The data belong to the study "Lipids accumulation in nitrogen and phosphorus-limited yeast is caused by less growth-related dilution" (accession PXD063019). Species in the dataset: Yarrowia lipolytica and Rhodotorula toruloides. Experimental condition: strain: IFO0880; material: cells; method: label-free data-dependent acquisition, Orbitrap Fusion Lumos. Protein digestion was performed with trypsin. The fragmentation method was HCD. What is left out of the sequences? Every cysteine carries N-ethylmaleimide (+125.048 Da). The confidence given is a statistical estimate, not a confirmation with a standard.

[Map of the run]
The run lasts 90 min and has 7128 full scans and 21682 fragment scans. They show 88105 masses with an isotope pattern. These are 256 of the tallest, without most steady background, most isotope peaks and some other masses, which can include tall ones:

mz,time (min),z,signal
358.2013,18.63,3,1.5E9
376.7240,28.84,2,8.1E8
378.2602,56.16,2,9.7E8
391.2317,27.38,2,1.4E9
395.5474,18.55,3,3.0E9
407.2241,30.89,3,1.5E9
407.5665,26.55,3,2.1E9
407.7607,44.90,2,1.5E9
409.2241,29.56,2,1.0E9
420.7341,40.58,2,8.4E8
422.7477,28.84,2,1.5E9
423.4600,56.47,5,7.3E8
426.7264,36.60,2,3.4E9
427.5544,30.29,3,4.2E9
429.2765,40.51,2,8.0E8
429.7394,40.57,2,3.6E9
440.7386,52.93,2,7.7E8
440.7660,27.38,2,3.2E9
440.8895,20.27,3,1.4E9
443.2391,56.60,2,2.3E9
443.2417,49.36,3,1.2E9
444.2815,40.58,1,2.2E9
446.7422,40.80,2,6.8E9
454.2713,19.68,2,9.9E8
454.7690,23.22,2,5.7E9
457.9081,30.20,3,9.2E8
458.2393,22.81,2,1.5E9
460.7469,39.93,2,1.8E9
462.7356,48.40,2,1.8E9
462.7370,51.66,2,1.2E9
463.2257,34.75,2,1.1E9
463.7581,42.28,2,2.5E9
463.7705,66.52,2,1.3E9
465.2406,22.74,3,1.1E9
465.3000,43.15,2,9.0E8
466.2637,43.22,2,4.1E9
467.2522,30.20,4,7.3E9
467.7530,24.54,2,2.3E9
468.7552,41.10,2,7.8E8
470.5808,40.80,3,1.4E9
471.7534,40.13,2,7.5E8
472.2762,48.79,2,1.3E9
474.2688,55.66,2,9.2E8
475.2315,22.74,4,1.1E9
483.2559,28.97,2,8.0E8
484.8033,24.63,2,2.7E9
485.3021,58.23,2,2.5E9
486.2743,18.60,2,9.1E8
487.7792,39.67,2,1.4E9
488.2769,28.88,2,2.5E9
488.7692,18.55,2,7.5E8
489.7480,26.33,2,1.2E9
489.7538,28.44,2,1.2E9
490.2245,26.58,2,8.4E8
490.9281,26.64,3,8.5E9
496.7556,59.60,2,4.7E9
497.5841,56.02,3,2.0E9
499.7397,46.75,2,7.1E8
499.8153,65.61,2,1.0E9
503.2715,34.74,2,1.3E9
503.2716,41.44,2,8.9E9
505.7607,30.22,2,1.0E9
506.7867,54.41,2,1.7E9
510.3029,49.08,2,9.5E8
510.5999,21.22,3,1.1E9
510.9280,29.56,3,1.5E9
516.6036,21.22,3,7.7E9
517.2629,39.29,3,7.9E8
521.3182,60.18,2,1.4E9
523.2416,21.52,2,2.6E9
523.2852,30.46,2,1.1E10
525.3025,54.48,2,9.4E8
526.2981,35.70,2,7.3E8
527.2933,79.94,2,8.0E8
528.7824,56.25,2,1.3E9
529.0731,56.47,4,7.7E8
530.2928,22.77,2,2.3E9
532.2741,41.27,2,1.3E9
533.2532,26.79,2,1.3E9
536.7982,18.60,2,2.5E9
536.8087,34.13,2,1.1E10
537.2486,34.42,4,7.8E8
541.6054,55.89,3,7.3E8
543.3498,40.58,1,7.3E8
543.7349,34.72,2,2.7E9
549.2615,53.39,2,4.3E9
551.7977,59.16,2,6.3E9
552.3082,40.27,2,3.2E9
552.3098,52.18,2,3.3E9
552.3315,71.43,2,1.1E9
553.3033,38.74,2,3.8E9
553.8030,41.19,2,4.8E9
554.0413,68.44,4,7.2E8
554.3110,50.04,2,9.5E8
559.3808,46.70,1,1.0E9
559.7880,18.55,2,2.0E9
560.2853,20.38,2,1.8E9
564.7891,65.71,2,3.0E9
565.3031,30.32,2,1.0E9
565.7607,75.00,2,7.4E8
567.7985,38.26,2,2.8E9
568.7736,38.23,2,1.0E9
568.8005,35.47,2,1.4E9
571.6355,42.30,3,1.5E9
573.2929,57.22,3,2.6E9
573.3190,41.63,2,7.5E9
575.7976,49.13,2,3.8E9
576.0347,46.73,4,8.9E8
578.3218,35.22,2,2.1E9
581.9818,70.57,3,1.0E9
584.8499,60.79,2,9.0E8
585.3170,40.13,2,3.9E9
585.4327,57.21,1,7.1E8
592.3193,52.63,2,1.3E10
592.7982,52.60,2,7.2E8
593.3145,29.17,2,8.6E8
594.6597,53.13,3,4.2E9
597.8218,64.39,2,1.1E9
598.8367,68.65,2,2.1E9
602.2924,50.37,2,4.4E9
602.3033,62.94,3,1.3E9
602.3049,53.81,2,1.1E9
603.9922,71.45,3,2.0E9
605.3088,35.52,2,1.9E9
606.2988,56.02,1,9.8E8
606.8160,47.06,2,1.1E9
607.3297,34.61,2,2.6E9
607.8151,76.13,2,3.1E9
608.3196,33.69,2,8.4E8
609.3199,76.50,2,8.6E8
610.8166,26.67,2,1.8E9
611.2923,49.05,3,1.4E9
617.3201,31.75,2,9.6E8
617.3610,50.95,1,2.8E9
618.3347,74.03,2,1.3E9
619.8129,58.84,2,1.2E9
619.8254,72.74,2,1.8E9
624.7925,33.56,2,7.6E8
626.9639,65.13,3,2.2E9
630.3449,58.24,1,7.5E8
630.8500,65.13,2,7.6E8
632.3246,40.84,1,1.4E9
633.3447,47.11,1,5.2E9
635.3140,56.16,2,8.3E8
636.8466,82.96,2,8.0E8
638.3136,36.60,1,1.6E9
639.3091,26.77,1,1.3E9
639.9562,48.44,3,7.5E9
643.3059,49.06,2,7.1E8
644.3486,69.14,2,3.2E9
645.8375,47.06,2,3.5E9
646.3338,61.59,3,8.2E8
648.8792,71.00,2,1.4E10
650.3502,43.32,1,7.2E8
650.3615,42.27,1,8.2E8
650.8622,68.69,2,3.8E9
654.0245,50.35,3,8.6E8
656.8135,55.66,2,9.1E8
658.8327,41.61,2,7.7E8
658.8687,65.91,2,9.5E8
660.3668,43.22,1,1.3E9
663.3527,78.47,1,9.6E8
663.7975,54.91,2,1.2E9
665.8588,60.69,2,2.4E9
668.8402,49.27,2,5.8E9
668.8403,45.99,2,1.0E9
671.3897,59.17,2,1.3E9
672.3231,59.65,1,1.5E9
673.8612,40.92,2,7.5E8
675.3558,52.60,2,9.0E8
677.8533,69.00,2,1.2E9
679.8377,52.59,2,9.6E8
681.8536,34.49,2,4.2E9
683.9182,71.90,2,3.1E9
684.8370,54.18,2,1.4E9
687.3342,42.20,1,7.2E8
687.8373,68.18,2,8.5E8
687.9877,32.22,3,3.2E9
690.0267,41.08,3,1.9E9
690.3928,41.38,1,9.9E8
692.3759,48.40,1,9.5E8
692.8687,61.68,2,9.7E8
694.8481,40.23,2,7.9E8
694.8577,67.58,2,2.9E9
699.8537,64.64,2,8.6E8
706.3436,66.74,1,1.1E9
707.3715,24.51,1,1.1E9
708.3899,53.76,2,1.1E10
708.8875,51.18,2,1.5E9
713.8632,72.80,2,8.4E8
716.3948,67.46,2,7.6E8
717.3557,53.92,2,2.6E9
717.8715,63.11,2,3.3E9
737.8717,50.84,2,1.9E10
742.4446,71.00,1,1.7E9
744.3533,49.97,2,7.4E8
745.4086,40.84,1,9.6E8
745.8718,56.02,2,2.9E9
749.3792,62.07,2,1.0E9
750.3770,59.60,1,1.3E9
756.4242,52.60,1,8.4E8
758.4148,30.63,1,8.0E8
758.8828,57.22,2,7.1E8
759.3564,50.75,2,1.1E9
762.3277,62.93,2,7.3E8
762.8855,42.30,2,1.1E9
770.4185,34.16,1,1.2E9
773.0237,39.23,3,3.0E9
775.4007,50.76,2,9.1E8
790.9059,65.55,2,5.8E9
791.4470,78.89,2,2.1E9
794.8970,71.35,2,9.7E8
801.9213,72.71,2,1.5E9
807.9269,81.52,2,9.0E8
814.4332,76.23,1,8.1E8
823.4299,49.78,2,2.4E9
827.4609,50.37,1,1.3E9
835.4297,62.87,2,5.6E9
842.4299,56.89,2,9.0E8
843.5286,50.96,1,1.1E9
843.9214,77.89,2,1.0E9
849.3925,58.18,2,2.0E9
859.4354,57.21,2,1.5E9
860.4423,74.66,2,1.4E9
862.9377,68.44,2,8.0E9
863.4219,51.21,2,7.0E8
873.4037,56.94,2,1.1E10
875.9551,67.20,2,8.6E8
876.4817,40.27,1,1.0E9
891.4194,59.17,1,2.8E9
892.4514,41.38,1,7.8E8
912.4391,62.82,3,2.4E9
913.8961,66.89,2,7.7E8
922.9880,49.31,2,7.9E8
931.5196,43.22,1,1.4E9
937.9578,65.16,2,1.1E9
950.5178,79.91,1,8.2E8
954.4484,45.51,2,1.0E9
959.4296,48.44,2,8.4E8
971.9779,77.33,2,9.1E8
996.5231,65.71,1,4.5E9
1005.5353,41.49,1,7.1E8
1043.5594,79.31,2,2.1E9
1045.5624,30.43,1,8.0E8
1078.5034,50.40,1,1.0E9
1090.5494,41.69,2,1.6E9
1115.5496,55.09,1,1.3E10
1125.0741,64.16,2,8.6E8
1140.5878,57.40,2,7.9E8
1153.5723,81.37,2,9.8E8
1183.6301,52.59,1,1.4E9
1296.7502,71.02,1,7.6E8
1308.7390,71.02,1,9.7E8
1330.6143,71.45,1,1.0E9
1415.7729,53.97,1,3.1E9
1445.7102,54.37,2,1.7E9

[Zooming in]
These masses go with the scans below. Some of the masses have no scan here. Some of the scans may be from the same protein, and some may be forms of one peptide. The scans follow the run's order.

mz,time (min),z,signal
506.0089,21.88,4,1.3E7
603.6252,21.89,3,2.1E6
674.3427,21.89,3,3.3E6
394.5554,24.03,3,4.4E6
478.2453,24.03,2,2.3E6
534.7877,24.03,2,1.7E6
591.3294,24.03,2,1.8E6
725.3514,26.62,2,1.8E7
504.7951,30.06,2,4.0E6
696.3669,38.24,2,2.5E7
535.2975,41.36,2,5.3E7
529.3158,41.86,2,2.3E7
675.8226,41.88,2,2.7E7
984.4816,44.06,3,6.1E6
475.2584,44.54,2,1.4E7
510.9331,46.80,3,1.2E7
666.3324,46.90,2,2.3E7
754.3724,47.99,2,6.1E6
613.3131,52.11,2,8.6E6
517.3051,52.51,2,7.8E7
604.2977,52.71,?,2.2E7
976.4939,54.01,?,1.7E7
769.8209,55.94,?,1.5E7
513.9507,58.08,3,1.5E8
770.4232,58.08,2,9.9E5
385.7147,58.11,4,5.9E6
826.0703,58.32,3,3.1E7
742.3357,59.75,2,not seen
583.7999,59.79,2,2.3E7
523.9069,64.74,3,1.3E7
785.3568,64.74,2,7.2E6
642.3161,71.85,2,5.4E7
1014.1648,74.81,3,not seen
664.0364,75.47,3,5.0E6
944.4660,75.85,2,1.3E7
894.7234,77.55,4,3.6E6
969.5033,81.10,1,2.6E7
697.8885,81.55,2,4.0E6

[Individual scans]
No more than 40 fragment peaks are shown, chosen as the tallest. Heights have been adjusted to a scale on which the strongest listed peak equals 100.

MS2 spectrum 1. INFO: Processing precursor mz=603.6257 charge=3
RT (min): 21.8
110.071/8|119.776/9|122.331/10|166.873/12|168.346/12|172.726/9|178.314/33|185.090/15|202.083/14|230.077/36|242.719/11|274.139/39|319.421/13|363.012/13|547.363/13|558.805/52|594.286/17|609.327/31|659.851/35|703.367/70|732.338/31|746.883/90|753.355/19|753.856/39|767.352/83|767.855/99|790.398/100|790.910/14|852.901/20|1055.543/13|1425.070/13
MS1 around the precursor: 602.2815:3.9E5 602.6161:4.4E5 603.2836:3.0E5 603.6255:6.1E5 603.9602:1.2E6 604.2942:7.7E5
Leading candidate: NDSSSTTPRPNPATHAR (90%)
Identified fragments: 558.805 is y10 2+; 609.327 is y11 2+; 659.851 is y12 2+; 703.367 is y13 2+; 746.883 is y14 2+; 790.398 is y15 2+; 230.077 is b2; 202.083 is a2; 110.071 is imm H

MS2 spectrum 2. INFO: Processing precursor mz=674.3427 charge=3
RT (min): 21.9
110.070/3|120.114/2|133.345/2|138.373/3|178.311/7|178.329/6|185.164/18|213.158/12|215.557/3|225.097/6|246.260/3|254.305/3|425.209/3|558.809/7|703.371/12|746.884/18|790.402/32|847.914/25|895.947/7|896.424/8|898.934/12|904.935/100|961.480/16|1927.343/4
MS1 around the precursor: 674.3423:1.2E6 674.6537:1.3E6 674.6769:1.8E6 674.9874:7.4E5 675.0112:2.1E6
Against scan 1, the neutral mass is about 212.15 Da heavier. The two peak together, so the shorter may have broken off the longer in the ion source. Shared peaks include that scan's y10 2+, y13 2+, y14 2+ and y15 2+.
Leading candidate: VLNDSSSTTPRPNPATHAR (90%)
Identified fragments: 558.809 is y10 2+; 703.371 is y13 2+; 746.884 is y14 2+; 790.402 is y15 2+; 847.914 is y16 2+; 904.935 is y17 2+; 961.480 is y18 2+; 213.158 is b2; 896.424 is y17-NH3 2+; 185.164 is a2; 110.070 is imm H

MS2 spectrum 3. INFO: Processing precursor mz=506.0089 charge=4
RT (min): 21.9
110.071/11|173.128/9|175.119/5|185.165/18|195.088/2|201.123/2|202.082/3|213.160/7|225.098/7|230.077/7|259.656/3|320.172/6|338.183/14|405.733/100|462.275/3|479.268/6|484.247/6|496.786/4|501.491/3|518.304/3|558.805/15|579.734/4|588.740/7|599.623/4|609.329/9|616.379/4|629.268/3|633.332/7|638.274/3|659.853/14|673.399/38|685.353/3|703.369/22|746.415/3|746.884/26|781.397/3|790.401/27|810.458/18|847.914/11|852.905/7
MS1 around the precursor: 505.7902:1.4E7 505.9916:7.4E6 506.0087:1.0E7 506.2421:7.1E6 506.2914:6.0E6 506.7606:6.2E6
Same neutral mass as scan 2, at another charge and at about the same time. Recurring here: that scan's b2, y10 2+, y13 2+, y14 2+, y15 2+ and y16 2+.
Leading candidate: VLNDSSSTTPRPNPATHAR (99%)
Identified fragments: 175.119 is y1; 558.805 is y10 2+; 609.329 is y11 2+; 659.853 is y12 2+; 703.369 is y13 2+; 746.884 is y14 2+; 790.401 is y15 2+; 847.914 is y16 2+; 213.160 is b2; 781.397 is y15-H2O 2+; 185.165 is a2; 110.071 is imm H

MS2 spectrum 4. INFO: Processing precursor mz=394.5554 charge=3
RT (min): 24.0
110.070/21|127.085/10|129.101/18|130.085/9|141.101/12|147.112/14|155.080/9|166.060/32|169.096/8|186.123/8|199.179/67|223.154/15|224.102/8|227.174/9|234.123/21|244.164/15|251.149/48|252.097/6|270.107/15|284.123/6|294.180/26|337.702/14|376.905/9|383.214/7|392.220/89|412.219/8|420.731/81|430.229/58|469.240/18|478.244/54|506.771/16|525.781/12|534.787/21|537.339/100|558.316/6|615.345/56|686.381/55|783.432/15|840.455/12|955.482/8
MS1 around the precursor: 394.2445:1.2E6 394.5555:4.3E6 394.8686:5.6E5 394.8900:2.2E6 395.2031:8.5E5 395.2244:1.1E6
Leading candidate: LLDGPAGKPGEK (99%)
Identified fragments: 147.112 is y1; 430.229 is y4; 615.345 is y6; 686.381 is y7; 783.432 is y8; 392.220 is y8 2+; 840.455 is y9; 420.731 is y9 2+; 955.482 is y10; 478.244 is y10 2+; 534.787 is y11 2+; 227.174 is b2; 129.101 is y1-H2O; 130.085 is y1-NH3; 412.219 is y4-H2O; 383.214 is y8-H2O 2+; 469.240 is y10-H2O 2+; 525.781 is y11-H2O 2+; 199.179 is a2; 127.085 is internal-GP-CO; 141.101 is internal-PA-CO; 155.080 is internal-GP; 169.096 is internal-PA; 186.123 is internal-GK; 270.107 is internal-DGP; 284.123 is internal-PGE

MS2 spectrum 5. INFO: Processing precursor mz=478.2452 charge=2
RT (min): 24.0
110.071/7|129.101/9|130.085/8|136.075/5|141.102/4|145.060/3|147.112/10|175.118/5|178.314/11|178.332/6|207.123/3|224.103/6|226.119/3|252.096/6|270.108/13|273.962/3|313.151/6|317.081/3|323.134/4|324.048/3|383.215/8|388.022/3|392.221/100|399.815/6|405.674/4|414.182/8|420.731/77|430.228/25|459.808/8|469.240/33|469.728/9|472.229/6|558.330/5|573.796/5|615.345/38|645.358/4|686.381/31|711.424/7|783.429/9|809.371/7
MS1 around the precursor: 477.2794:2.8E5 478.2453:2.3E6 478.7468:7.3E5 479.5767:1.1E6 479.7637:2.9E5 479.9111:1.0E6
Relative to scan 4, this peptide measures about 226.17 Da lighter. The two peak together, so the shorter may have broken off the longer in the ion source. Recurring here: that scan's y1, y4, y6, y7, y8, y8 2+ and y9 2+.
Leading candidate: DGPAGKPGEK (99%)
Identified fragments: 147.112 is y1; 430.228 is y4; 558.330 is y5; 615.345 is y6; 686.381 is y7; 783.429 is y8; 392.221 is y8 2+; 420.731 is y9 2+; 270.108 is b3; 809.371 is b9; 129.101 is y1-H2O; 130.085 is y1-NH3; 383.215 is y8-H2O 2+; 252.096 is b3-H2O; 323.134 is b4-H2O; 145.060 is a2; 469.240 is prec-H2O 2+; 469.728 is prec-NH3 2+; 226.119 is internal-GPA

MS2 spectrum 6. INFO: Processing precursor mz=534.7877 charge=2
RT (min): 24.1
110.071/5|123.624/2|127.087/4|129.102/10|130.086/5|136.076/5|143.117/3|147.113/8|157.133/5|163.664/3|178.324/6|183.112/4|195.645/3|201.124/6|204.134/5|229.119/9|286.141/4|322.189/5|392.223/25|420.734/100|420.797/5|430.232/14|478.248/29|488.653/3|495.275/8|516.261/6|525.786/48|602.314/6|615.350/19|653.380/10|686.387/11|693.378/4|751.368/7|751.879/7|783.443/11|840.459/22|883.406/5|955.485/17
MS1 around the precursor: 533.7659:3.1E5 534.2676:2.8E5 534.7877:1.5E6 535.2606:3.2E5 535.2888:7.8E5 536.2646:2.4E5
Compared with scan 4, this peptide measures about 113.08 Da lighter. The two peak together, so the shorter may have broken off the longer in the ion source. The peaks in common include that scan's y6, y7, y8, y8 2+, y9, y9 2+, y10 and y10 2+.
Leading candidate: LDGPAGKPGEK (99%)
Identified fragments: 147.113 is y1; 430.232 is y4; 615.350 is y6; 686.387 is y7; 783.443 is y8; 392.223 is y8 2+; 840.459 is y9; 420.734 is y9 2+; 955.485 is y10; 478.248 is y10 2+; 229.119 is b2; 286.141 is b3; 129.102 is y1-H2O; 130.086 is y1-NH3; 201.124 is a2; 525.786 is prec-H2O 2+

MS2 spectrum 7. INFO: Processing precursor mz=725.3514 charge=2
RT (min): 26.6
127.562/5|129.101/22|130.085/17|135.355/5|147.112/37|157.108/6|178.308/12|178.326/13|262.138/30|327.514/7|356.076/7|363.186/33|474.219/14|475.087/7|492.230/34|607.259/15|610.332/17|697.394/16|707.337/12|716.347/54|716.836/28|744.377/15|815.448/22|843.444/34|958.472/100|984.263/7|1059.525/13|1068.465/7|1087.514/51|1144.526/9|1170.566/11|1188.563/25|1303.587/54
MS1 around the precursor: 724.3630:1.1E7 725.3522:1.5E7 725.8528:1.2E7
Leading candidate: RPQAGSFVDETDK (99%)
Identified fragments: 147.112 is y1; 262.138 is y2; 363.186 is y3; 492.230 is y4; 607.259 is y5; 744.377 is b7; 843.444 is b8; 958.472 is b9; 1087.514 is b10; 1188.563 is b11; 1303.587 is b12; 129.101 is y1-H2O; 130.085 is y1-NH3; 474.219 is y4-H2O; 815.448 is a8; 1059.525 is a10; 716.347 is prec-H2O 2+; 716.836 is prec-NH3 2+

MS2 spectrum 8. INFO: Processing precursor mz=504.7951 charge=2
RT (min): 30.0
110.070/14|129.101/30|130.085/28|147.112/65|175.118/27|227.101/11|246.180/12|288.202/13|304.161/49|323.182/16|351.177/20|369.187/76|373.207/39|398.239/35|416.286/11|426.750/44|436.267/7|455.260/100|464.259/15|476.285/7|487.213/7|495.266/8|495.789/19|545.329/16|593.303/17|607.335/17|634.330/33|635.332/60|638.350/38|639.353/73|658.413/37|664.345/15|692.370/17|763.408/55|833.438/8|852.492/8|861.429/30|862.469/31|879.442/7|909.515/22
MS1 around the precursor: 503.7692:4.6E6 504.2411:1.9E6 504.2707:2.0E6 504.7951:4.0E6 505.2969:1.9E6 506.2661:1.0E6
Leading candidate: VGGHIEVAVK (99%)
Identified fragments: 147.112 is y1; 246.180 is y2; 416.286 is y4; 545.329 is y5; 658.413 is y6; 398.239 is y7 2+; 852.492 is y8; 426.750 is y8 2+; 909.515 is y9; 455.260 is y9 2+; 351.177 is b4; 464.259 is b5; 593.303 is b6; 692.370 is b7; 763.408 is b8; 862.469 is b9; 130.085 is y1-NH3; 129.101 is a2; 323.182 is a4; 436.267 is a5; 495.789 is prec-H2O 2+; 110.070 is imm H

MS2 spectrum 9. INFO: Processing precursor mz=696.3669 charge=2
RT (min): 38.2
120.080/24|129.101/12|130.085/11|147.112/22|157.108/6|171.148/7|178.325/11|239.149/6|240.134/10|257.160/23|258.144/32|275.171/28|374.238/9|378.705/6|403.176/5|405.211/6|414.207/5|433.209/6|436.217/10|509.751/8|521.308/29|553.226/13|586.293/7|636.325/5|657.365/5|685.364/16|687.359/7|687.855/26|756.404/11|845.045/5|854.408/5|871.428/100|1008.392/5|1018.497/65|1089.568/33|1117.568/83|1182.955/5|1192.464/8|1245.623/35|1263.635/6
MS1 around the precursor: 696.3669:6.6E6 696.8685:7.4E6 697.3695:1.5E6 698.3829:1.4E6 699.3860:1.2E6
Leading candidate: RQEATVADFVQK (99%)
Identified fragments: 147.112 is y1; 275.171 is y2; 374.238 is y3; 521.308 is y4; 636.325 is y5; 414.207 is b3; 586.293 is b5; 685.364 is b6; 756.404 is b7; 378.705 is b7 2+; 871.428 is b8; 436.217 is b8 2+; 1018.497 is b9; 509.751 is b9 2+; 1117.568 is b10; 1245.623 is b11; 129.101 is y1-H2O; 130.085 is y1-NH3; 257.160 is y2-H2O; 258.144 is y2-NH3; 1089.568 is y10-H2O; 854.408 is b8-NH3; 657.365 is a6; 687.359 is prec-H2O 2+; 687.855 is prec-NH3 2+; 433.209 is internal-VADF; 120.080 is imm F

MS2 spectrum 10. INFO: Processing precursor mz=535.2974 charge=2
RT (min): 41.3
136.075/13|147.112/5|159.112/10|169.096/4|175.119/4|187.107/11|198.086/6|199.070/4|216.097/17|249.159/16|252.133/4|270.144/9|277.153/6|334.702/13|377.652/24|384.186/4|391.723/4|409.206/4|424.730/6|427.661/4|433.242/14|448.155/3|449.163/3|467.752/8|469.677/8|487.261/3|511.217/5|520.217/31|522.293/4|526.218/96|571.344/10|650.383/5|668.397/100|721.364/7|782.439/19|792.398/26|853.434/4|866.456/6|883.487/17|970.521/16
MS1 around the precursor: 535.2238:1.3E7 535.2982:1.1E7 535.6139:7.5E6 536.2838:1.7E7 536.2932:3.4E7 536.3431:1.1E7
Leading candidate: VSTNPPDVLK (99%)
Identified fragments: 147.112 is y1; 571.344 is y5; 668.397 is y6; 334.702 is y6 2+; 782.439 is y7; 391.723 is y7 2+; 883.487 is y8; 970.521 is y9; 187.107 is b2; 650.383 is y6-H2O; 866.456 is y8-NH3; 433.242 is y8-H2O 2+; 169.096 is b2-H2O; 270.144 is b3-H2O; 384.186 is b4-H2O; 159.112 is a2; 198.086 is internal-TN-H2O; 216.097 is internal-TN; 409.206 is internal-PPDV; 522.293 is internal-PPDVL

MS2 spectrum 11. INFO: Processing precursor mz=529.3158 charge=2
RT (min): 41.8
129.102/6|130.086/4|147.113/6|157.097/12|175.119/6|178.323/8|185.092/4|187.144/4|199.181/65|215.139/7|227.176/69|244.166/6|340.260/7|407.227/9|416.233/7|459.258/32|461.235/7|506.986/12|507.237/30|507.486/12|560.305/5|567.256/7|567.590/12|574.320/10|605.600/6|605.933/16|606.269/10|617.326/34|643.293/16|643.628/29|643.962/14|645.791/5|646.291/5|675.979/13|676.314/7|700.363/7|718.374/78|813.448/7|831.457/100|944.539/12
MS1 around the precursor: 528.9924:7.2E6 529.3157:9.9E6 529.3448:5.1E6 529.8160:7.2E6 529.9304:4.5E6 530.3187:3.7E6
Leading candidate: IILTPASGSAK (99%)
Identified fragments: 147.113 is y1; 617.326 is y7; 718.374 is y8; 831.457 is y9; 416.233 is y9 2+; 944.539 is y10; 227.176 is b2; 340.260 is b3; 129.102 is y1-H2O; 130.086 is y1-NH3; 700.363 is y8-H2O; 813.448 is y9-H2O; 407.227 is y9-H2O 2+; 199.181 is a2; 187.144 is internal-LT-CO; 215.139 is internal-LT

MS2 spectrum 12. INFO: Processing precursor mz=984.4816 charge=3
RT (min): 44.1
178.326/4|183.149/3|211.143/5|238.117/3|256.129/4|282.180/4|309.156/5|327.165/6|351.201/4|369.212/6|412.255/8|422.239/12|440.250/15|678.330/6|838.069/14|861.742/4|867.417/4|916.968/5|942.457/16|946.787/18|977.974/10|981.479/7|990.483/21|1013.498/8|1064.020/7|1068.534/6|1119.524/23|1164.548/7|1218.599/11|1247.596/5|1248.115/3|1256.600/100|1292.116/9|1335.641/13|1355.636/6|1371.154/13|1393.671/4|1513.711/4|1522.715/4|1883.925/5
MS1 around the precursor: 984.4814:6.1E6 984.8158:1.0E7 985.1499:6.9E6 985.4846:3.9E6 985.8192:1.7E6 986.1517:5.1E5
Leading candidate: LPASAPSSNTAAPSSVASHVEPTTSEAAASR (90%)
Identified fragments: 990.483 is y10; 1119.524 is y11; 1218.599 is y12; 1355.636 is y13; 678.330 is y13 2+; 1513.711 is y15; 1883.925 is y19; 942.457 is y19 2+; 977.974 is y20 2+; 1013.498 is y21 2+; 1064.020 is y22 2+; 1164.548 is y24 2+; 1256.600 is y26 2+; 1292.116 is y27 2+; 1335.641 is y28 2+; 1371.154 is y29 2+; 946.787 is y30 3+; 211.143 is b2; 282.180 is b3; 369.212 is b4; 440.250 is b5; 1068.534 is b12; 867.417 is b19 2+; 916.968 is b20 2+; 981.479 is b21 2+; 1247.596 is y26-H2O 2+; 351.201 is b4-H2O; 422.239 is b5-H2O; 183.149 is a2; 412.255 is a5; 238.117 is internal-PAS-H2O; 256.129 is internal-PAS; 327.165 is internal-PASA

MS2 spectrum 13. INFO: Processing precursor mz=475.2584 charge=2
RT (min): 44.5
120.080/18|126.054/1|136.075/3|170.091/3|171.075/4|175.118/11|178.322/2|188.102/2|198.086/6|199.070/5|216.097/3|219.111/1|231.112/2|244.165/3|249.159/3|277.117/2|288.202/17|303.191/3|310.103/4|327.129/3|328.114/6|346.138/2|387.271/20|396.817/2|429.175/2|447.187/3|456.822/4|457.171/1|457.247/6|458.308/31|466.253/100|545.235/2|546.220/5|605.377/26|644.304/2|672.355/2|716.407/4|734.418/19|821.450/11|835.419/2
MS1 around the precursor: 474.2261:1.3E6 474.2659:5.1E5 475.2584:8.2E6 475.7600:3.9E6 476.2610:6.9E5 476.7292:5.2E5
Leading candidate: QSEFAVIR (99%)
Identified fragments: 175.118 is y1; 288.202 is y2; 387.271 is y3; 458.308 is y4; 605.377 is y5; 303.191 is y5 2+; 734.418 is y6; 821.450 is y7; 216.097 is b2; 716.407 is y6-H2O; 198.086 is b2-H2O; 199.070 is b2-NH3; 327.129 is b3-H2O; 328.114 is b3-NH3; 545.235 is b5-H2O; 546.220 is b5-NH3; 644.304 is b6-H2O; 188.102 is a2; 466.253 is prec-H2O 2+; 219.111 is internal-FA; 277.117 is internal-EF; 120.080 is imm F

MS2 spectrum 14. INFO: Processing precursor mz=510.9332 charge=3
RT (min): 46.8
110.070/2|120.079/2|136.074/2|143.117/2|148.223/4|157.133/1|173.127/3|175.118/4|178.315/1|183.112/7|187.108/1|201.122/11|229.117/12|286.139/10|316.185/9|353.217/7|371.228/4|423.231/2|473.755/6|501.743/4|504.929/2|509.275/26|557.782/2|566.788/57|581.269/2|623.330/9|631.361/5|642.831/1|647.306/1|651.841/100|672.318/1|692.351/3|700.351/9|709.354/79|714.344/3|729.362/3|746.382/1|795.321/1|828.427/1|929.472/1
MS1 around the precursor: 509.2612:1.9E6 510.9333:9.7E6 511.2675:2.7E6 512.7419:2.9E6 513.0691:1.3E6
Leading candidate: LDGLDATVDAAASRR (99%)
Identified fragments: 175.118 is y1; 631.361 is y6; 316.185 is y6 2+; 746.382 is y7; 423.231 is y8 2+; 473.755 is y9 2+; 509.275 is y10 2+; 566.788 is y11 2+; 623.330 is y12 2+; 651.841 is y13 2+; 709.354 is y14 2+; 229.117 is b2; 286.139 is b3; 729.362 is y7-NH3; 828.427 is y8-NH3; 929.472 is y9-NH3; 557.782 is y11-H2O 2+; 642.831 is y13-H2O 2+; 700.351 is y14-H2O 2+; 201.122 is a2; 504.929 is prec-H2O 3+

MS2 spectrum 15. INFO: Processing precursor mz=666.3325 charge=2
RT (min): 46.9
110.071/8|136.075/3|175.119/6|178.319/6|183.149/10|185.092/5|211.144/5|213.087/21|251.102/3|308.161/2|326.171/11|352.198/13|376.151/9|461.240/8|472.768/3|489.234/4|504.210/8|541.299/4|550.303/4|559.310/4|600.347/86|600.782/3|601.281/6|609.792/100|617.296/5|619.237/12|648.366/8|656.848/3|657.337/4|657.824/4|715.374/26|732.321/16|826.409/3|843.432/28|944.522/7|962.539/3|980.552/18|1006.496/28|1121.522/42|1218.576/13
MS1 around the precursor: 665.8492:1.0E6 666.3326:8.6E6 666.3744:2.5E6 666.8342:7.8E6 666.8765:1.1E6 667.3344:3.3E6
Leading candidate: LPDYQDPTNLR (99%)
Identified fragments: 175.119 is y1; 600.347 is y5; 715.374 is y6; 843.432 is y7; 1006.496 is y8; 1121.522 is y9; 1218.576 is y10; 609.792 is y10 2+; 211.144 is b2; 326.171 is b3; 489.234 is b4; 617.296 is b5; 732.321 is b6; 826.409 is y7-NH3; 600.782 is y10-H2O 2+; 601.281 is y10-NH3 2+; 308.161 is b3-H2O; 183.149 is a2; 461.240 is a4; 657.824 is prec-NH3 2+; 185.092 is internal-PD-CO; 213.087 is internal-PD; 376.151 is internal-PDY; 504.210 is internal-PDYQ; 619.237 is internal-PDYQD; 136.075 is imm Y

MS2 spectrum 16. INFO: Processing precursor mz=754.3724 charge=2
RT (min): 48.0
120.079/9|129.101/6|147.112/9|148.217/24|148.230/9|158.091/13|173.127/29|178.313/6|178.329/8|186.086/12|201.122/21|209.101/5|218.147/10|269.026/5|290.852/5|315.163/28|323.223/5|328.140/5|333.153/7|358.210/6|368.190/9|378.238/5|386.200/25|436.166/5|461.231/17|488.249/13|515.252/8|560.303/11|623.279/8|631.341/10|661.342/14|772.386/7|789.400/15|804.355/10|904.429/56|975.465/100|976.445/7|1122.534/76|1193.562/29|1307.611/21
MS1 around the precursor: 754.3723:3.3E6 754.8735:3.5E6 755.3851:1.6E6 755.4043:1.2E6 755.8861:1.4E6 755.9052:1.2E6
Leading candidate: SLNAFADQTVQDAK (99%)
Identified fragments: 147.112 is y1; 218.147 is y2; 461.231 is y4; 560.303 is y5; 661.342 is y6; 789.400 is y7; 904.429 is y8; 975.465 is y9; 1122.534 is y10; 1193.562 is y11; 1307.611 is y12; 201.122 is b2; 315.163 is b3; 386.200 is b4; 129.101 is y1-H2O; 368.190 is b4-H2O; 515.252 is b5-H2O; 173.127 is a2; 158.091 is internal-NA-CO; 186.086 is internal-NA; 333.153 is internal-NAF; 120.079 is imm F

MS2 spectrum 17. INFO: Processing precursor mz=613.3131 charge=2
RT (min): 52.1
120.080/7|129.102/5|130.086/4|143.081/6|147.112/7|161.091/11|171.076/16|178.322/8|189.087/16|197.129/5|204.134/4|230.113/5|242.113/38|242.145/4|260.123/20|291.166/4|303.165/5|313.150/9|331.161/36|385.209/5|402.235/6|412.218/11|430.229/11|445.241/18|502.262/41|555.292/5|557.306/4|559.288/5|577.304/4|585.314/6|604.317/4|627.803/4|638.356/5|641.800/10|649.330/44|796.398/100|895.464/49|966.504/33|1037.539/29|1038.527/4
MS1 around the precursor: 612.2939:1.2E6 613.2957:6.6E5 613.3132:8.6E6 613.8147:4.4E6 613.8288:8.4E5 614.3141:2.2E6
Leading candidate: TSAAVFFGPGSGK (99%)
Identified fragments: 147.112 is y1; 204.134 is y2; 291.166 is y3; 445.241 is y5; 502.262 is y6; 649.330 is y7; 796.398 is y8; 895.464 is y9; 966.504 is y10; 1037.539 is y11; 189.087 is b2; 260.123 is b3; 331.161 is b4; 430.229 is b5; 129.102 is y1-H2O; 130.086 is y1-NH3; 171.076 is b2-H2O; 242.113 is b3-H2O; 313.150 is b4-H2O; 412.218 is b5-H2O; 559.288 is b6-H2O; 161.091 is a2; 303.165 is a4; 402.235 is a5; 143.081 is internal-AA; 230.113 is internal-SAA; 120.080 is imm F

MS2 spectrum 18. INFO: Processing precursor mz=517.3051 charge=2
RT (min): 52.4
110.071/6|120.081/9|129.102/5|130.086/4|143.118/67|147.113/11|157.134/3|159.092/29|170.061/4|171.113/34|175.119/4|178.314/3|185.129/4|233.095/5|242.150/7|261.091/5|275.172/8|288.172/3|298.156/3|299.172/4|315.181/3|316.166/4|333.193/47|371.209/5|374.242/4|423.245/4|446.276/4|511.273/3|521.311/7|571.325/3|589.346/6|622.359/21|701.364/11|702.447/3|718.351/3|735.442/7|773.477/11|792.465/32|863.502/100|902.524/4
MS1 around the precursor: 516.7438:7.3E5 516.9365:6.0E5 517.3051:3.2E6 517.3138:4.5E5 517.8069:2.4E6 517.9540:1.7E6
Leading candidate: AVAGLTFVQK (99%)
Identified fragments: 147.113 is y1; 275.172 is y2; 374.242 is y3; 521.311 is y4; 622.359 is y5; 735.442 is y6; 792.465 is y7; 863.502 is y8; 171.113 is b2; 242.150 is b3; 299.172 is b4; 129.102 is y1-H2O; 130.086 is y1-NH3; 423.245 is y8-H2O 2+; 143.118 is a2; 120.081 is imm F

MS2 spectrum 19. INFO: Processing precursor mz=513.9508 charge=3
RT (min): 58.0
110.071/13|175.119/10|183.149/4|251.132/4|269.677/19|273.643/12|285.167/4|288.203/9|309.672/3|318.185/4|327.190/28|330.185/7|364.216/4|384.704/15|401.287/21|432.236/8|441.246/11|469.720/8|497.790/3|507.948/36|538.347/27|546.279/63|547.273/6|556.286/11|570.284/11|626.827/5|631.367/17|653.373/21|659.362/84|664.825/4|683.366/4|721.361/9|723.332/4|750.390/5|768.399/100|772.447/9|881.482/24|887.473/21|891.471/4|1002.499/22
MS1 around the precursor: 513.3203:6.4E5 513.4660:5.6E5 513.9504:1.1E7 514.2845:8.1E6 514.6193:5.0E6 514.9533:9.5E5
Leading candidate: RQFNLIDDHLLR (99%)
Identified fragments: 175.119 is y1; 288.203 is y2; 401.287 is y3; 538.347 is y4; 269.677 is y4 2+; 653.373 is y5; 327.190 is y5 2+; 768.399 is y6; 384.704 is y6 2+; 881.482 is y7; 441.246 is y7 2+; 497.790 is y8 2+; 285.167 is b2; 432.236 is b3; 546.279 is b4; 273.643 is b4 2+; 659.362 is b5; 330.185 is b5 2+; 772.447 is b6; 887.473 is b7; 1002.499 is b8; 570.284 is b9 2+; 626.827 is b10 2+; 683.366 is b11 2+; 318.185 is y5-H2O 2+; 750.390 is y6-H2O; 631.367 is a5; 507.948 is prec-H2O 3+; 110.071 is imm H

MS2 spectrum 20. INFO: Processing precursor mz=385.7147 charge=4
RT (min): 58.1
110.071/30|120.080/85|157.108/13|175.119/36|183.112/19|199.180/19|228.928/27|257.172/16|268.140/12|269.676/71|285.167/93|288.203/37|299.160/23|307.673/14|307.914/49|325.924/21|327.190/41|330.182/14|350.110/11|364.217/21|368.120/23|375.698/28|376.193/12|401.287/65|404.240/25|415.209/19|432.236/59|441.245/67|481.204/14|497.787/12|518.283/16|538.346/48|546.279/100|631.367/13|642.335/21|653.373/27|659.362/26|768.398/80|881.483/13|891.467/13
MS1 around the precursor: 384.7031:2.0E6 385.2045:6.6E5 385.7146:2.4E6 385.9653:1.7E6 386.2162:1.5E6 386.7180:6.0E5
Same neutral mass as scan 19, in a different charge state and at about the same time. Recurring here: that scan's y4, y4 2+, y5, y5 2+, y6, y7, y7 2+ and y8 2+.
Leading candidate: RQFNLIDDHLLR (99%)
Identified fragments: 175.119 is y1; 288.203 is y2; 401.287 is y3; 538.346 is y4; 269.676 is y4 2+; 653.373 is y5; 327.190 is y5 2+; 768.398 is y6; 881.483 is y7; 441.245 is y7 2+; 497.787 is y8 2+; 285.167 is b2; 432.236 is b3; 546.279 is b4; 659.362 is b5; 330.182 is b5 2+; 157.108 is y1-H2O; 375.698 is y6-H2O 2+; 376.193 is y6-NH3 2+; 268.140 is b2-NH3; 415.209 is b3-NH3; 642.335 is b5-NH3; 257.172 is a2; 404.240 is a3; 518.283 is a4; 631.367 is a5; 368.120 is internal-DDH; 481.204 is internal-IDDH; 110.071 is imm H; 120.080 is imm F

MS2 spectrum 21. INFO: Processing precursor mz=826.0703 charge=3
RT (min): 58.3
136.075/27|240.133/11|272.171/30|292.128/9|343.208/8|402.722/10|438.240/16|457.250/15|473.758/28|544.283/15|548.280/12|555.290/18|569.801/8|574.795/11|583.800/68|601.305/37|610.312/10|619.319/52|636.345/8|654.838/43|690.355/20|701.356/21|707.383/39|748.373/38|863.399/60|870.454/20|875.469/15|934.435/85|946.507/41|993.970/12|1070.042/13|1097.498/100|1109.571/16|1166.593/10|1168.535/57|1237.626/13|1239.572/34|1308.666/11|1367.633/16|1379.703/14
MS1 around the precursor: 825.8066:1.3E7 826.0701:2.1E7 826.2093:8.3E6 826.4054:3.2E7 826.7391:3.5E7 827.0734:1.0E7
Leading candidate: LAHGVSAAPAAYGAAAYADFGSGGAPR (99%)
Identified fragments: 272.171 is y2; 343.208 is y3; 457.250 is y5; 544.283 is y6; 601.305 is y7; 748.373 is y8; 863.399 is y9; 934.435 is y10; 1097.498 is y11; 1168.535 is y12; 1239.572 is y13; 1367.633 is y15; 636.345 is b7; 707.383 is b8; 402.722 is b9 2+; 875.469 is b10; 438.240 is b10 2+; 946.507 is b11; 473.758 is b11 2+; 1109.571 is b12; 555.290 is b12 2+; 1166.593 is b13; 583.800 is b13 2+; 1237.626 is b14; 619.319 is b14 2+; 1308.666 is b15; 654.838 is b15 2+; 1379.703 is b16; 690.355 is b16 2+; 574.795 is b13-H2O 2+; 610.312 is b14-H2O 2+; 240.133 is internal-AAP; 292.128 is internal-AYG; 136.075 is imm Y

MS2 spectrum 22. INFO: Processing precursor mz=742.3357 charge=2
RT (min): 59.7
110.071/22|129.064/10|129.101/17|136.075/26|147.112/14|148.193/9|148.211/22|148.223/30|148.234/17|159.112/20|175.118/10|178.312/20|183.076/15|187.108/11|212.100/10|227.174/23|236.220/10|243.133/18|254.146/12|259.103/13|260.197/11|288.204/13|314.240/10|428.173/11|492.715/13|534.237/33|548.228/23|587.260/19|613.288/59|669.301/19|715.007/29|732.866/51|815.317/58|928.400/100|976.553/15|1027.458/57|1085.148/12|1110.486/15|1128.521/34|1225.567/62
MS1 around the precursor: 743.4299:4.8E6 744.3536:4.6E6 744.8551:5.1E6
Leading candidate: SGNPTVLCPSCR (99%)
Identified fragments: 175.118 is y1; 587.260 is y4; 815.317 is y5; 928.400 is y6; 1027.458 is y7; 1128.521 is y8; 1225.567 is y9; 613.288 is y9 2+; 259.103 is b3

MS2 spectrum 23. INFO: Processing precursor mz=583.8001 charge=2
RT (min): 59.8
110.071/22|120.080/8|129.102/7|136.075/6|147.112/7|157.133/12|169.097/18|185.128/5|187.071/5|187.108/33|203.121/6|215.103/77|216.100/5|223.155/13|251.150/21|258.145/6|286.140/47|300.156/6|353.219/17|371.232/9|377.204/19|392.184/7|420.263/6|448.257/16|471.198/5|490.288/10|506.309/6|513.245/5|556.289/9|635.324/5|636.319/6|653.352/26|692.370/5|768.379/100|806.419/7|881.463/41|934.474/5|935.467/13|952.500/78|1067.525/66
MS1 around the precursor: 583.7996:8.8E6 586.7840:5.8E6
Leading candidate: VDAIDYLTEK (99%)
Identified fragments: 147.112 is y1; 377.204 is y3; 490.288 is y4; 653.352 is y5; 768.379 is y6; 881.463 is y7; 952.500 is y8; 1067.525 is y9; 215.103 is b2; 286.140 is b3; 129.102 is y1-H2O; 636.319 is y5-NH3; 935.467 is y8-NH3; 187.108 is a2; 258.145 is a3; 157.133 is internal-AI-CO; 185.128 is internal-AI; 187.071 is internal-DA; 300.156 is internal-DAI; 392.184 is internal-IDY; 136.075 is imm Y

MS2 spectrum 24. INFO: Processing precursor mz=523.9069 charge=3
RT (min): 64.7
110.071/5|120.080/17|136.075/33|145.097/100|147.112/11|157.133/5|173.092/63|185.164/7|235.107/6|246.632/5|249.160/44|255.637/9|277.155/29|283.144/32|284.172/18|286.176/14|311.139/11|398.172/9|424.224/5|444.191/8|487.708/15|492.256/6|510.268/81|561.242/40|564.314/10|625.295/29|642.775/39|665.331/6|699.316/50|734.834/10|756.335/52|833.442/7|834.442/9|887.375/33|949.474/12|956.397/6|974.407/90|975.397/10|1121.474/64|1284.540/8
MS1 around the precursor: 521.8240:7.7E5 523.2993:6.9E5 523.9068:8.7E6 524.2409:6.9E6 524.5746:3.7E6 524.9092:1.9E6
Leading candidate: TALYFSMMDPEHK (99%)
Identified fragments: 147.112 is y1; 284.172 is y2; 510.268 is y4; 255.637 is y4 2+; 625.295 is y5; 756.335 is y6; 887.375 is y7; 444.191 is y7 2+; 974.407 is y8; 487.708 is y8 2+; 1121.474 is y9; 561.242 is y9 2+; 1284.540 is y10; 642.775 is y10 2+; 699.316 is y11 2+; 734.834 is y12 2+; 173.092 is b2; 286.176 is b3; 492.256 is y4-H2O; 246.632 is y4-H2O 2+; 956.397 is y8-H2O; 665.331 is b6-H2O; 145.097 is a2; 235.107 is internal-FS; 249.160 is internal-LY-CO; 277.155 is internal-LY; 283.144 is internal-YF-CO; 311.139 is internal-YF; 398.172 is internal-YFS; 424.224 is internal-LYF; 110.071 is imm H; 120.080 is imm F; 136.075 is imm Y

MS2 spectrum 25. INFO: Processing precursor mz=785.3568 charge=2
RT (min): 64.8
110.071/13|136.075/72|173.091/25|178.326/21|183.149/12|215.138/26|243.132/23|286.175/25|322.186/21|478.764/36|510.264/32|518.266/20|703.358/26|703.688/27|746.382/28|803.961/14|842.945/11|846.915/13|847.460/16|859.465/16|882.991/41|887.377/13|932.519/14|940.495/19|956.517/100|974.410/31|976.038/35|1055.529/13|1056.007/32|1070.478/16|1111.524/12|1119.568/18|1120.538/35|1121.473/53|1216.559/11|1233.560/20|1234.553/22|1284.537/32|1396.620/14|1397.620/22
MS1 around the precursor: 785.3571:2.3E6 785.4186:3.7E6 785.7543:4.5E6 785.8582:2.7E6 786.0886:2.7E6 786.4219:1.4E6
The same neutral mass as scan 24, in a different charge state and at about the same time. Recurring here: that scan's b2, b3, y4, y7, y8, y9 and y10.
Leading candidate: TALYFSMMDPEHK (99%)
Identified fragments: 510.264 is y4; 887.377 is y7; 974.410 is y8; 1121.473 is y9; 1284.537 is y10; 1397.620 is y11; 173.091 is b2; 286.175 is b3; 110.071 is imm H; 136.075 is imm Y

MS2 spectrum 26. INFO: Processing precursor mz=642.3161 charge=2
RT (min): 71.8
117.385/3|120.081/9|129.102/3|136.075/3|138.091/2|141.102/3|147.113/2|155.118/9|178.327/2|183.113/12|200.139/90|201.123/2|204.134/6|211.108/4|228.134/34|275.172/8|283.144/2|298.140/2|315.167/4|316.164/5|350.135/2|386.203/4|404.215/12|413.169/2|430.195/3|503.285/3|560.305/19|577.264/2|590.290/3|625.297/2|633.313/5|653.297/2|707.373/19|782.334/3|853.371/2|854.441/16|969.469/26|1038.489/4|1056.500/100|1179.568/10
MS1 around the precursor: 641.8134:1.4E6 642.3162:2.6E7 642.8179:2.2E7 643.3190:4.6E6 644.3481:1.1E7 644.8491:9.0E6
Leading candidate: NLSDFFGVEAGK (99%)
Identified fragments: 147.113 is y1; 204.134 is y2; 275.172 is y3; 404.215 is y4; 503.285 is y5; 560.305 is y6; 707.373 is y7; 854.441 is y8; 969.469 is y9; 1056.500 is y10; 228.134 is b2; 315.167 is b3; 430.195 is b4; 577.264 is b5; 129.102 is y1-H2O; 386.203 is y4-H2O; 1038.489 is y10-H2O; 211.108 is b2-NH3; 298.140 is b3-NH3; 413.169 is b4-NH3; 200.139 is a2; 633.313 is prec-H2O 2+; 183.113 is internal-LS-H2O; 201.123 is internal-LS; 350.135 is internal-SDF; 120.081 is imm F

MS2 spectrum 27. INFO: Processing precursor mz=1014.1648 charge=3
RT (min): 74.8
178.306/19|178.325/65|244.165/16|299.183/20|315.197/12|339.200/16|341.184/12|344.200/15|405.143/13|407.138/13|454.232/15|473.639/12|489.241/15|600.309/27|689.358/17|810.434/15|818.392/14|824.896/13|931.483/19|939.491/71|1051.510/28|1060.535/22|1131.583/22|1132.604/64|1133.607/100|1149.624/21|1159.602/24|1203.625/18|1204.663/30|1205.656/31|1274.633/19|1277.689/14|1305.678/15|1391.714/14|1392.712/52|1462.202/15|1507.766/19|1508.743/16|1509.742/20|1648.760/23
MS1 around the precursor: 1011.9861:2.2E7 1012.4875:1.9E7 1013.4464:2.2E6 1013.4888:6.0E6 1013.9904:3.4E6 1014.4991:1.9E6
Leading candidate: REAAATPLEPLQDPNYDVELESLGEQR (99%)
Identified fragments: 489.241 is y4; 689.358 is y6; 818.392 is y7; 931.483 is y8; 1060.535 is y9; 1159.602 is y10; 1274.633 is y11; 1648.760 is y14; 824.896 is y14 2+; 1051.510 is y18 2+; 600.309 is b6; 810.434 is b8; 939.491 is b9; 1149.624 is b11; 1277.689 is b12; 1392.712 is b13; 1132.604 is b11-NH3; 339.200 is internal-PLQ; 341.184 is internal-AATP; 454.232 is internal-PLQD

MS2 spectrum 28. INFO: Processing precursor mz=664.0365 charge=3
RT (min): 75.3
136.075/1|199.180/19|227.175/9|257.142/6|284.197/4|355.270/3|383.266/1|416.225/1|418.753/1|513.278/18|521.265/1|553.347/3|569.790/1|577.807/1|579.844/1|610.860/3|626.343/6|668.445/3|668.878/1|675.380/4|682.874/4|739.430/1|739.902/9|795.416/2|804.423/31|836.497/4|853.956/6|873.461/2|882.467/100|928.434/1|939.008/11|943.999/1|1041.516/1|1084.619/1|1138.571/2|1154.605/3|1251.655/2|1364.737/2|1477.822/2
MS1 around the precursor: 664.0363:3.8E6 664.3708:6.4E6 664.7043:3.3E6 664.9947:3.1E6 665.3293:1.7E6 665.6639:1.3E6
Leading candidate: LLGVEEEDRLPLLPGPSR (99%)
Identified fragments: 416.225 is y4; 513.278 is y5; 257.142 is y5 2+; 836.497 is y8; 418.753 is y8 2+; 553.347 is y10 2+; 610.860 is y11 2+; 675.380 is y12 2+; 739.902 is y13 2+; 804.423 is y14 2+; 853.956 is y15 2+; 882.467 is y16 2+; 939.008 is y17 2+; 626.343 is y17 3+; 227.175 is b2; 284.197 is b3; 383.266 is b4; 1041.516 is b9; 521.265 is b9 2+; 1154.605 is b10; 577.807 is b10 2+; 1251.655 is b11; 1364.737 is b12; 682.874 is b12 2+; 1477.822 is b13; 795.416 is y14-H2O 2+; 873.461 is y16-H2O 2+; 199.180 is a2; 355.270 is a4

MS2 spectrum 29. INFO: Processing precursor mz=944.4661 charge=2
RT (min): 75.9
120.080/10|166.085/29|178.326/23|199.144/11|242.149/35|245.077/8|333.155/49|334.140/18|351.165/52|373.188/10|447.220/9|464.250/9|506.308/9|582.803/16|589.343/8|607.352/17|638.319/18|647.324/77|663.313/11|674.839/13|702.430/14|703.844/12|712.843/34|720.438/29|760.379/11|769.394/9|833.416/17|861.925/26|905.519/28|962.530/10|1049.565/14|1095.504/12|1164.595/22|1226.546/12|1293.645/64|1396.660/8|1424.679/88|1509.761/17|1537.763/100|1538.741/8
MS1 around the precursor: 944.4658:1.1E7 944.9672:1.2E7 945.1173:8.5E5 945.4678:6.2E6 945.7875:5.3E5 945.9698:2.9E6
Leading candidate: VVGLHTIGQGSDEMLQGF (99%)
Identified fragments: 166.085 is y1; 351.165 is y3; 464.250 is y4; 199.144 is b2; 506.308 is b5; 607.352 is b6; 720.438 is b7; 905.519 is b9; 962.530 is b10; 1049.565 is b11; 1164.595 is b12; 582.803 is b12 2+; 1293.645 is b13; 647.324 is b13 2+; 1424.679 is b14; 712.843 is b14 2+; 1537.763 is b15; 769.394 is b15 2+; 833.416 is b16 2+; 861.925 is b17 2+; 333.155 is y3-H2O; 334.140 is y3-NH3; 447.220 is y4-NH3; 589.343 is b6-H2O; 702.430 is b7-H2O; 638.319 is b13-H2O 2+; 703.844 is b14-H2O 2+; 760.379 is b15-H2O 2+; 1509.761 is a15; 242.149 is internal-LQ; 245.077 is internal-DE; 373.188 is internal-MLQ; 120.080 is imm F

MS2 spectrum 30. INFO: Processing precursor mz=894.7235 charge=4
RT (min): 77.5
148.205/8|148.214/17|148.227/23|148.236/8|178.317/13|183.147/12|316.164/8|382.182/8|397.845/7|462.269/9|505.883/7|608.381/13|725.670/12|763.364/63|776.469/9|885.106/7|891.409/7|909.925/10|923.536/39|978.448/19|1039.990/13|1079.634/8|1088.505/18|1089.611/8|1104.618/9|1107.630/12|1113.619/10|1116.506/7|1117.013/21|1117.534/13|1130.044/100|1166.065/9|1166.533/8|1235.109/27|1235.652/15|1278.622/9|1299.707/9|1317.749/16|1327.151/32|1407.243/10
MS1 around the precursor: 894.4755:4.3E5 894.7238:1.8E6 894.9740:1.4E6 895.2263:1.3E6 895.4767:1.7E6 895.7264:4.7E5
Leading candidate: IRPLQPAFPSPLPSSPRPSLSPFQSQPAFDSAR (90%)
Identified fragments: 763.364 is y7; 382.182 is y7 2+; 891.409 is y8; 978.448 is y9; 1130.044 is y21 2+; 1235.109 is y23 2+; 1278.622 is y24 2+; 1327.151 is y25 2+; 885.106 is y25 3+; 608.381 is b5; 776.469 is b7; 923.536 is b8; 462.269 is b8 2+; 1107.630 is b10; 1317.749 is b12; 1113.619 is b21 2+; 1235.652 is b23 2+; 1299.707 is b24 2+; 1407.243 is b26 2+; 316.164 is y3-NH3; 1088.505 is y10-H2O; 1089.611 is b10-H2O; 1104.618 is b21-H2O 2+

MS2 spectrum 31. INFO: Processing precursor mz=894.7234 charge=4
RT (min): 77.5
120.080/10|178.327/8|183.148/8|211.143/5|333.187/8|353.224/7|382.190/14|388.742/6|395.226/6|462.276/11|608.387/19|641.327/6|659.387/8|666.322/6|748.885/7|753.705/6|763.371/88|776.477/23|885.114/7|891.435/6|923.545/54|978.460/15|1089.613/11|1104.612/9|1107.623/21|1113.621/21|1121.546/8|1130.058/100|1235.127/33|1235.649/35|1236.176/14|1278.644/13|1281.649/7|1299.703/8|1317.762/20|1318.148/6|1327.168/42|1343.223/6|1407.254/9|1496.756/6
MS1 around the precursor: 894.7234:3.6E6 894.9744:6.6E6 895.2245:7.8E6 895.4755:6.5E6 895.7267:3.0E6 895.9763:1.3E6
The same precursor as scan 30 and at about the same time. Recurring here: scan 30's y7, y7 2+, y9, y21 2+, y23 2+, y24 2+, y25 2+ and y25 3+.
Leading candidate: IRPLQPAFPSPLPSSPRPSLSPFQSQPAFDSAR (90%)
Identified fragments: 333.187 is y3; 666.322 is y6; 763.371 is y7; 382.190 is y7 2+; 891.435 is y8; 978.460 is y9; 1130.058 is y21 2+; 753.705 is y21 3+; 1235.127 is y23 2+; 1278.644 is y24 2+; 1327.168 is y25 2+; 885.114 is y25 3+; 608.387 is b5; 353.224 is b6 2+; 776.477 is b7; 388.742 is b7 2+; 923.545 is b8; 462.276 is b8 2+; 1107.623 is b10; 1317.762 is b12; 659.387 is b12 2+; 1113.621 is b21 2+; 1299.703 is b24 2+; 1343.223 is b25 2+; 1407.254 is b26 2+; 1121.546 is y21-NH3 2+; 1089.613 is b10-H2O; 1104.612 is b21-H2O 2+; 183.148 is internal-PL-CO; 211.143 is internal-PL; 395.226 is internal-PSPL; 120.080 is imm F

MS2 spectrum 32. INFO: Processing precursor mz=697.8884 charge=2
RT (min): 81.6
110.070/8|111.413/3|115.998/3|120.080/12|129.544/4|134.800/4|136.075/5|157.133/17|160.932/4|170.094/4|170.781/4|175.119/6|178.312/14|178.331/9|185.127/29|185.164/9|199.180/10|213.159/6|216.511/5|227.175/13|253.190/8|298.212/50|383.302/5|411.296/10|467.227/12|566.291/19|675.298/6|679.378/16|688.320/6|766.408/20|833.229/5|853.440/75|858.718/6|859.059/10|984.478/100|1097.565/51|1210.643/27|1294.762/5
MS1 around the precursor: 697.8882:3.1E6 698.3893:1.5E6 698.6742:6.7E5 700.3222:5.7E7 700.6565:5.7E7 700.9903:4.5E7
Leading candidate: ALLLMSSIVYER (99%)
Identified fragments: 175.119 is y1; 467.227 is y3; 566.291 is y4; 679.378 is y5; 766.408 is y6; 853.440 is y7; 984.478 is y8; 1097.565 is y9; 1210.643 is y10; 185.127 is b2; 298.212 is b3; 411.296 is b4; 157.133 is a2; 383.302 is a4; 185.164 is internal-IV-CO; 199.180 is internal-LL-CO; 213.159 is internal-IV; 227.175 is internal-LL; 136.075 is imm Y

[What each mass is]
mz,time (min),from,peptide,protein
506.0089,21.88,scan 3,VLNDSSSTTPRPNPATHAR,BY PROTMAP: gi|342319308|gb|EGU11257.1| Nuclear pore complex protein [Rhodotorula glutinis ATCC 204091] (A0A0K3C7R5)
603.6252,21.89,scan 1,NDSSSTTPRPNPATHAR,BY PROTMAP: gi|342319308|gb|EGU11257.1| Nuclear pore complex protein [Rhodotorula glutinis ATCC 204091] (A0A0K3C7R5)
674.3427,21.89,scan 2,VLNDSSSTTPRPNPATHAR,BY PROTMAP: gi|342319308|gb|EGU11257.1| Nuclear pore complex protein [Rhodotorula glutinis ATCC 204091] (A0A0K3C7R5)
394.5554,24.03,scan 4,LLDGPAGKPGEK,FGENESH: predicted gene_5.471 protein (A0A0K3CEW5)
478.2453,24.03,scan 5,DGPAGKPGEK,FGENESH: predicted gene_5.471 protein (A0A0K3CEW5)
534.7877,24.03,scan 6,LDGPAGKPGEK,FGENESH: predicted gene_5.471 protein (A0A0K3CEW5)
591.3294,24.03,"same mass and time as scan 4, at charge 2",LLDGPAGKPGEK,FGENESH: predicted gene_5.471 protein (A0A0K3CEW5)
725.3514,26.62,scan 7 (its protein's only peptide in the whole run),RPQAGSFVDETDK,BY PROTMAP: gi|472583522|gb|EMS21155.1| TGF beta receptor associated protein [Rhodosporidium toruloides NP11] gi|647396884|emb|CDR39543.1| RHTO0S04e06238g1_1 [Rhodosporidium toruloides] (A0A0K3C490) (rests on one peptide)
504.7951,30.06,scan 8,VGGHIEVAVK,FGENESH: predicted gene_10.64 protein (A0A0K3CQA6)
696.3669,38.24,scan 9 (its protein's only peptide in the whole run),RQEATVADFVQK,Cell division control protein (A0A2T0AJP0) (rests on one peptide)
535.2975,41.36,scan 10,VSTNPPDVLK,"1,4-alpha-glucan-branching enzyme (A0A0K3CA92)"
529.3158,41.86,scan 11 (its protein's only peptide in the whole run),IILTPASGSAK,RHTO0S07e03246g2_1 (A0A061B4X3) (rests on one peptide)
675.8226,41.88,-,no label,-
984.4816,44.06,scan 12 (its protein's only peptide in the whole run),LPASAPSSNTAAPSSVASHVEPTTSEAAASR,BY PROTMAP: gi|342321401|gb|EGU13335.1| putative Sulfite oxidase [Rhodotorula glutinis ATCC 204091] (A0A0K3C921) (rests on one peptide)
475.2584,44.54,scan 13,QSEFAVIR,"1,4-alpha-glucan-branching enzyme (A0A0K3CA92)"
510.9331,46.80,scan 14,LDGLDATVDAAASRR,BY PROTMAP: gi|342319308|gb|EGU11257.1| Nuclear pore complex protein [Rhodotorula glutinis ATCC 204091] (A0A0K3C7R5)
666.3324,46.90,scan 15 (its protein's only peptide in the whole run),LPDYQDPTNLR,HECT-type E3 ubiquitin transferase (A0A0K3CPM7) (rests on one peptide)
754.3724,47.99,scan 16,SLNAFADQTVQDAK,FGENESH: predicted gene_10.64 protein (A0A0K3CQA6)
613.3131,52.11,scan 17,TSAAVFFGPGSGK,FGENESH: predicted gene_10.64 protein (A0A0K3CQA6)
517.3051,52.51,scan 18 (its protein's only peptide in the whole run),AVAGLTFVQK,BY PROTMAP: gi|472581430|gb|EMS19169.1| lysophospholipid acyltransferase [Rhodosporidium toruloides NP11] gi|647395382|emb|CDR36752.1| RHTO0S02e06392g1_1 [Rhodosporidium toruloides] (A0A0K3CN22) (rests on one peptide)
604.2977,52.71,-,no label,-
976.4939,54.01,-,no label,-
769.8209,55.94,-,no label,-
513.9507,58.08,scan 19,RQFNLIDDHLLR,"1,4-alpha-glucan-branching enzyme (A0A0K3CA92)"
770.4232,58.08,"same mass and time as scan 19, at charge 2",RQFNLIDDHLLR,"1,4-alpha-glucan-branching enzyme (A0A0K3CA92)"
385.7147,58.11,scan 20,RQFNLIDDHLLR,"1,4-alpha-glucan-branching enzyme (A0A0K3CA92)"
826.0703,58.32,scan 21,LAHGVSAAPAAYGAAAYADFGSGGAPR,BY PROTMAP: gi|647402411|emb|CDR48665.1| RHTO0S19e01970g1_1 [Rhodosporidium toruloides] (A0A0K3CQ03)
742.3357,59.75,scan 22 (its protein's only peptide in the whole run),SGNPTVLCPSCR,Nitric oxide synthase-interacting protein zinc-finger domain-containing protein (A0A2T0AJG8) (rests on one peptide)
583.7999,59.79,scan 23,VDAIDYLTEK,BY PROTMAP: gi|647402411|emb|CDR48665.1| RHTO0S19e01970g1_1 [Rhodosporidium toruloides] (A0A0K3CQ03)
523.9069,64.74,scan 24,TALYFSMMDPEHK,Glutathione reductase (A0A2T0A7E1)
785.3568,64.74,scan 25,TALYFSMMDPEHK,Glutathione reductase (A0A2T0A7E1)
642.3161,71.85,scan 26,NLSDFFGVEAGK,FGENESH: predicted gene_10.64 protein (A0A0K3CQA6)
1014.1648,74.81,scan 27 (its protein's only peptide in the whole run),REAAATPLEPLQDPNYDVELESLGEQR,FGENESH: predicted gene_13.2 protein (A0A0K3CSZ7) (rests on one peptide)
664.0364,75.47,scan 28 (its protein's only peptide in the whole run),LLGVEEEDRLPLLPGPSR,BY PROTMAP: gi|472583389|gb|EMS21032.1| thiamine-repressible mitochondrial transport protein THI74 [Rhodosporidium toruloides NP11] gi|647401857|emb|CDR48212.1| RHTO0S16e03664g1_1 [Rhodosporidium t... (A0A0K3CD90) (rests on one peptide)
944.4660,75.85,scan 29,VVGLHTIGQGSDEMLQGF,Glutathione reductase (A0A2T0A7E1)
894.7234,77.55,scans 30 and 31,IRPLQPAFPSPLPSSPRPSLSPFQSQPAFDSAR,BY PROTMAP: gi|342319308|gb|EGU11257.1| Nuclear pore complex protein [Rhodotorula glutinis ATCC 204091] (A0A0K3C7R5)
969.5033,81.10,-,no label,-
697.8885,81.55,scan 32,ALLLMSSIVYER,FGENESH: predicted gene_10.64 protein (A0A0K3CQA6)

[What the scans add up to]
- Scans 1, 2, 3, 14, 30 and 31: 4 peptides of BY PROTMAP: gi|342319308|gb|EGU11257.1| Nuclear pore complex protein [Rhodotorula glutinis ATCC 204091] (FGENESH: predicted gene_1.734, A0A0K3C7R5). These scans cover residues 693-707, 2357-2389 and 2421-2439 of its 2763 residues.
- Scans 4, 5 and 6: 3 peptides of FGENESH: predicted gene_5.471 protein (FGENESH: predicted gene_5.471, A0A0K3CEW5). These scans cover residues 272-283 of its 664 residues.
- Scans 8, 16, 17, 26 and 32: 5 peptides of FGENESH: predicted gene_10.64 protein (FGENESH: predicted gene_10.64, A0A0K3CQA6). These scans cover residues 54-63, 583-594, 702-714 and 984-1009 of its 1029 residues.
- Scans 10, 13, 19 and 20: 3 peptides of 1,4-alpha-glucan-branching enzyme (FGENESH: predicted gene_2.602, A0A0K3CA92). These scans cover residues 4-13, 18-25 and 561-572 of its 693 residues.
- Scans 21 and 23: 2 peptides of BY PROTMAP: gi|647402411|emb|CDR48665.1| RHTO0S19e01970g1_1 [Rhodosporidium toruloides] (FGENESH: predicted gene_13.231, A0A0K3CQ03). These scans cover residues 292-301 and 1034-1060 of its 1080 residues.
- Scans 24, 25 and 29: 2 peptides of Glutathione reductase (AAT19DRAFT_15482, A0A2T0A7E1). These scans cover residues 414-426 and 442-459 of its 490 residues.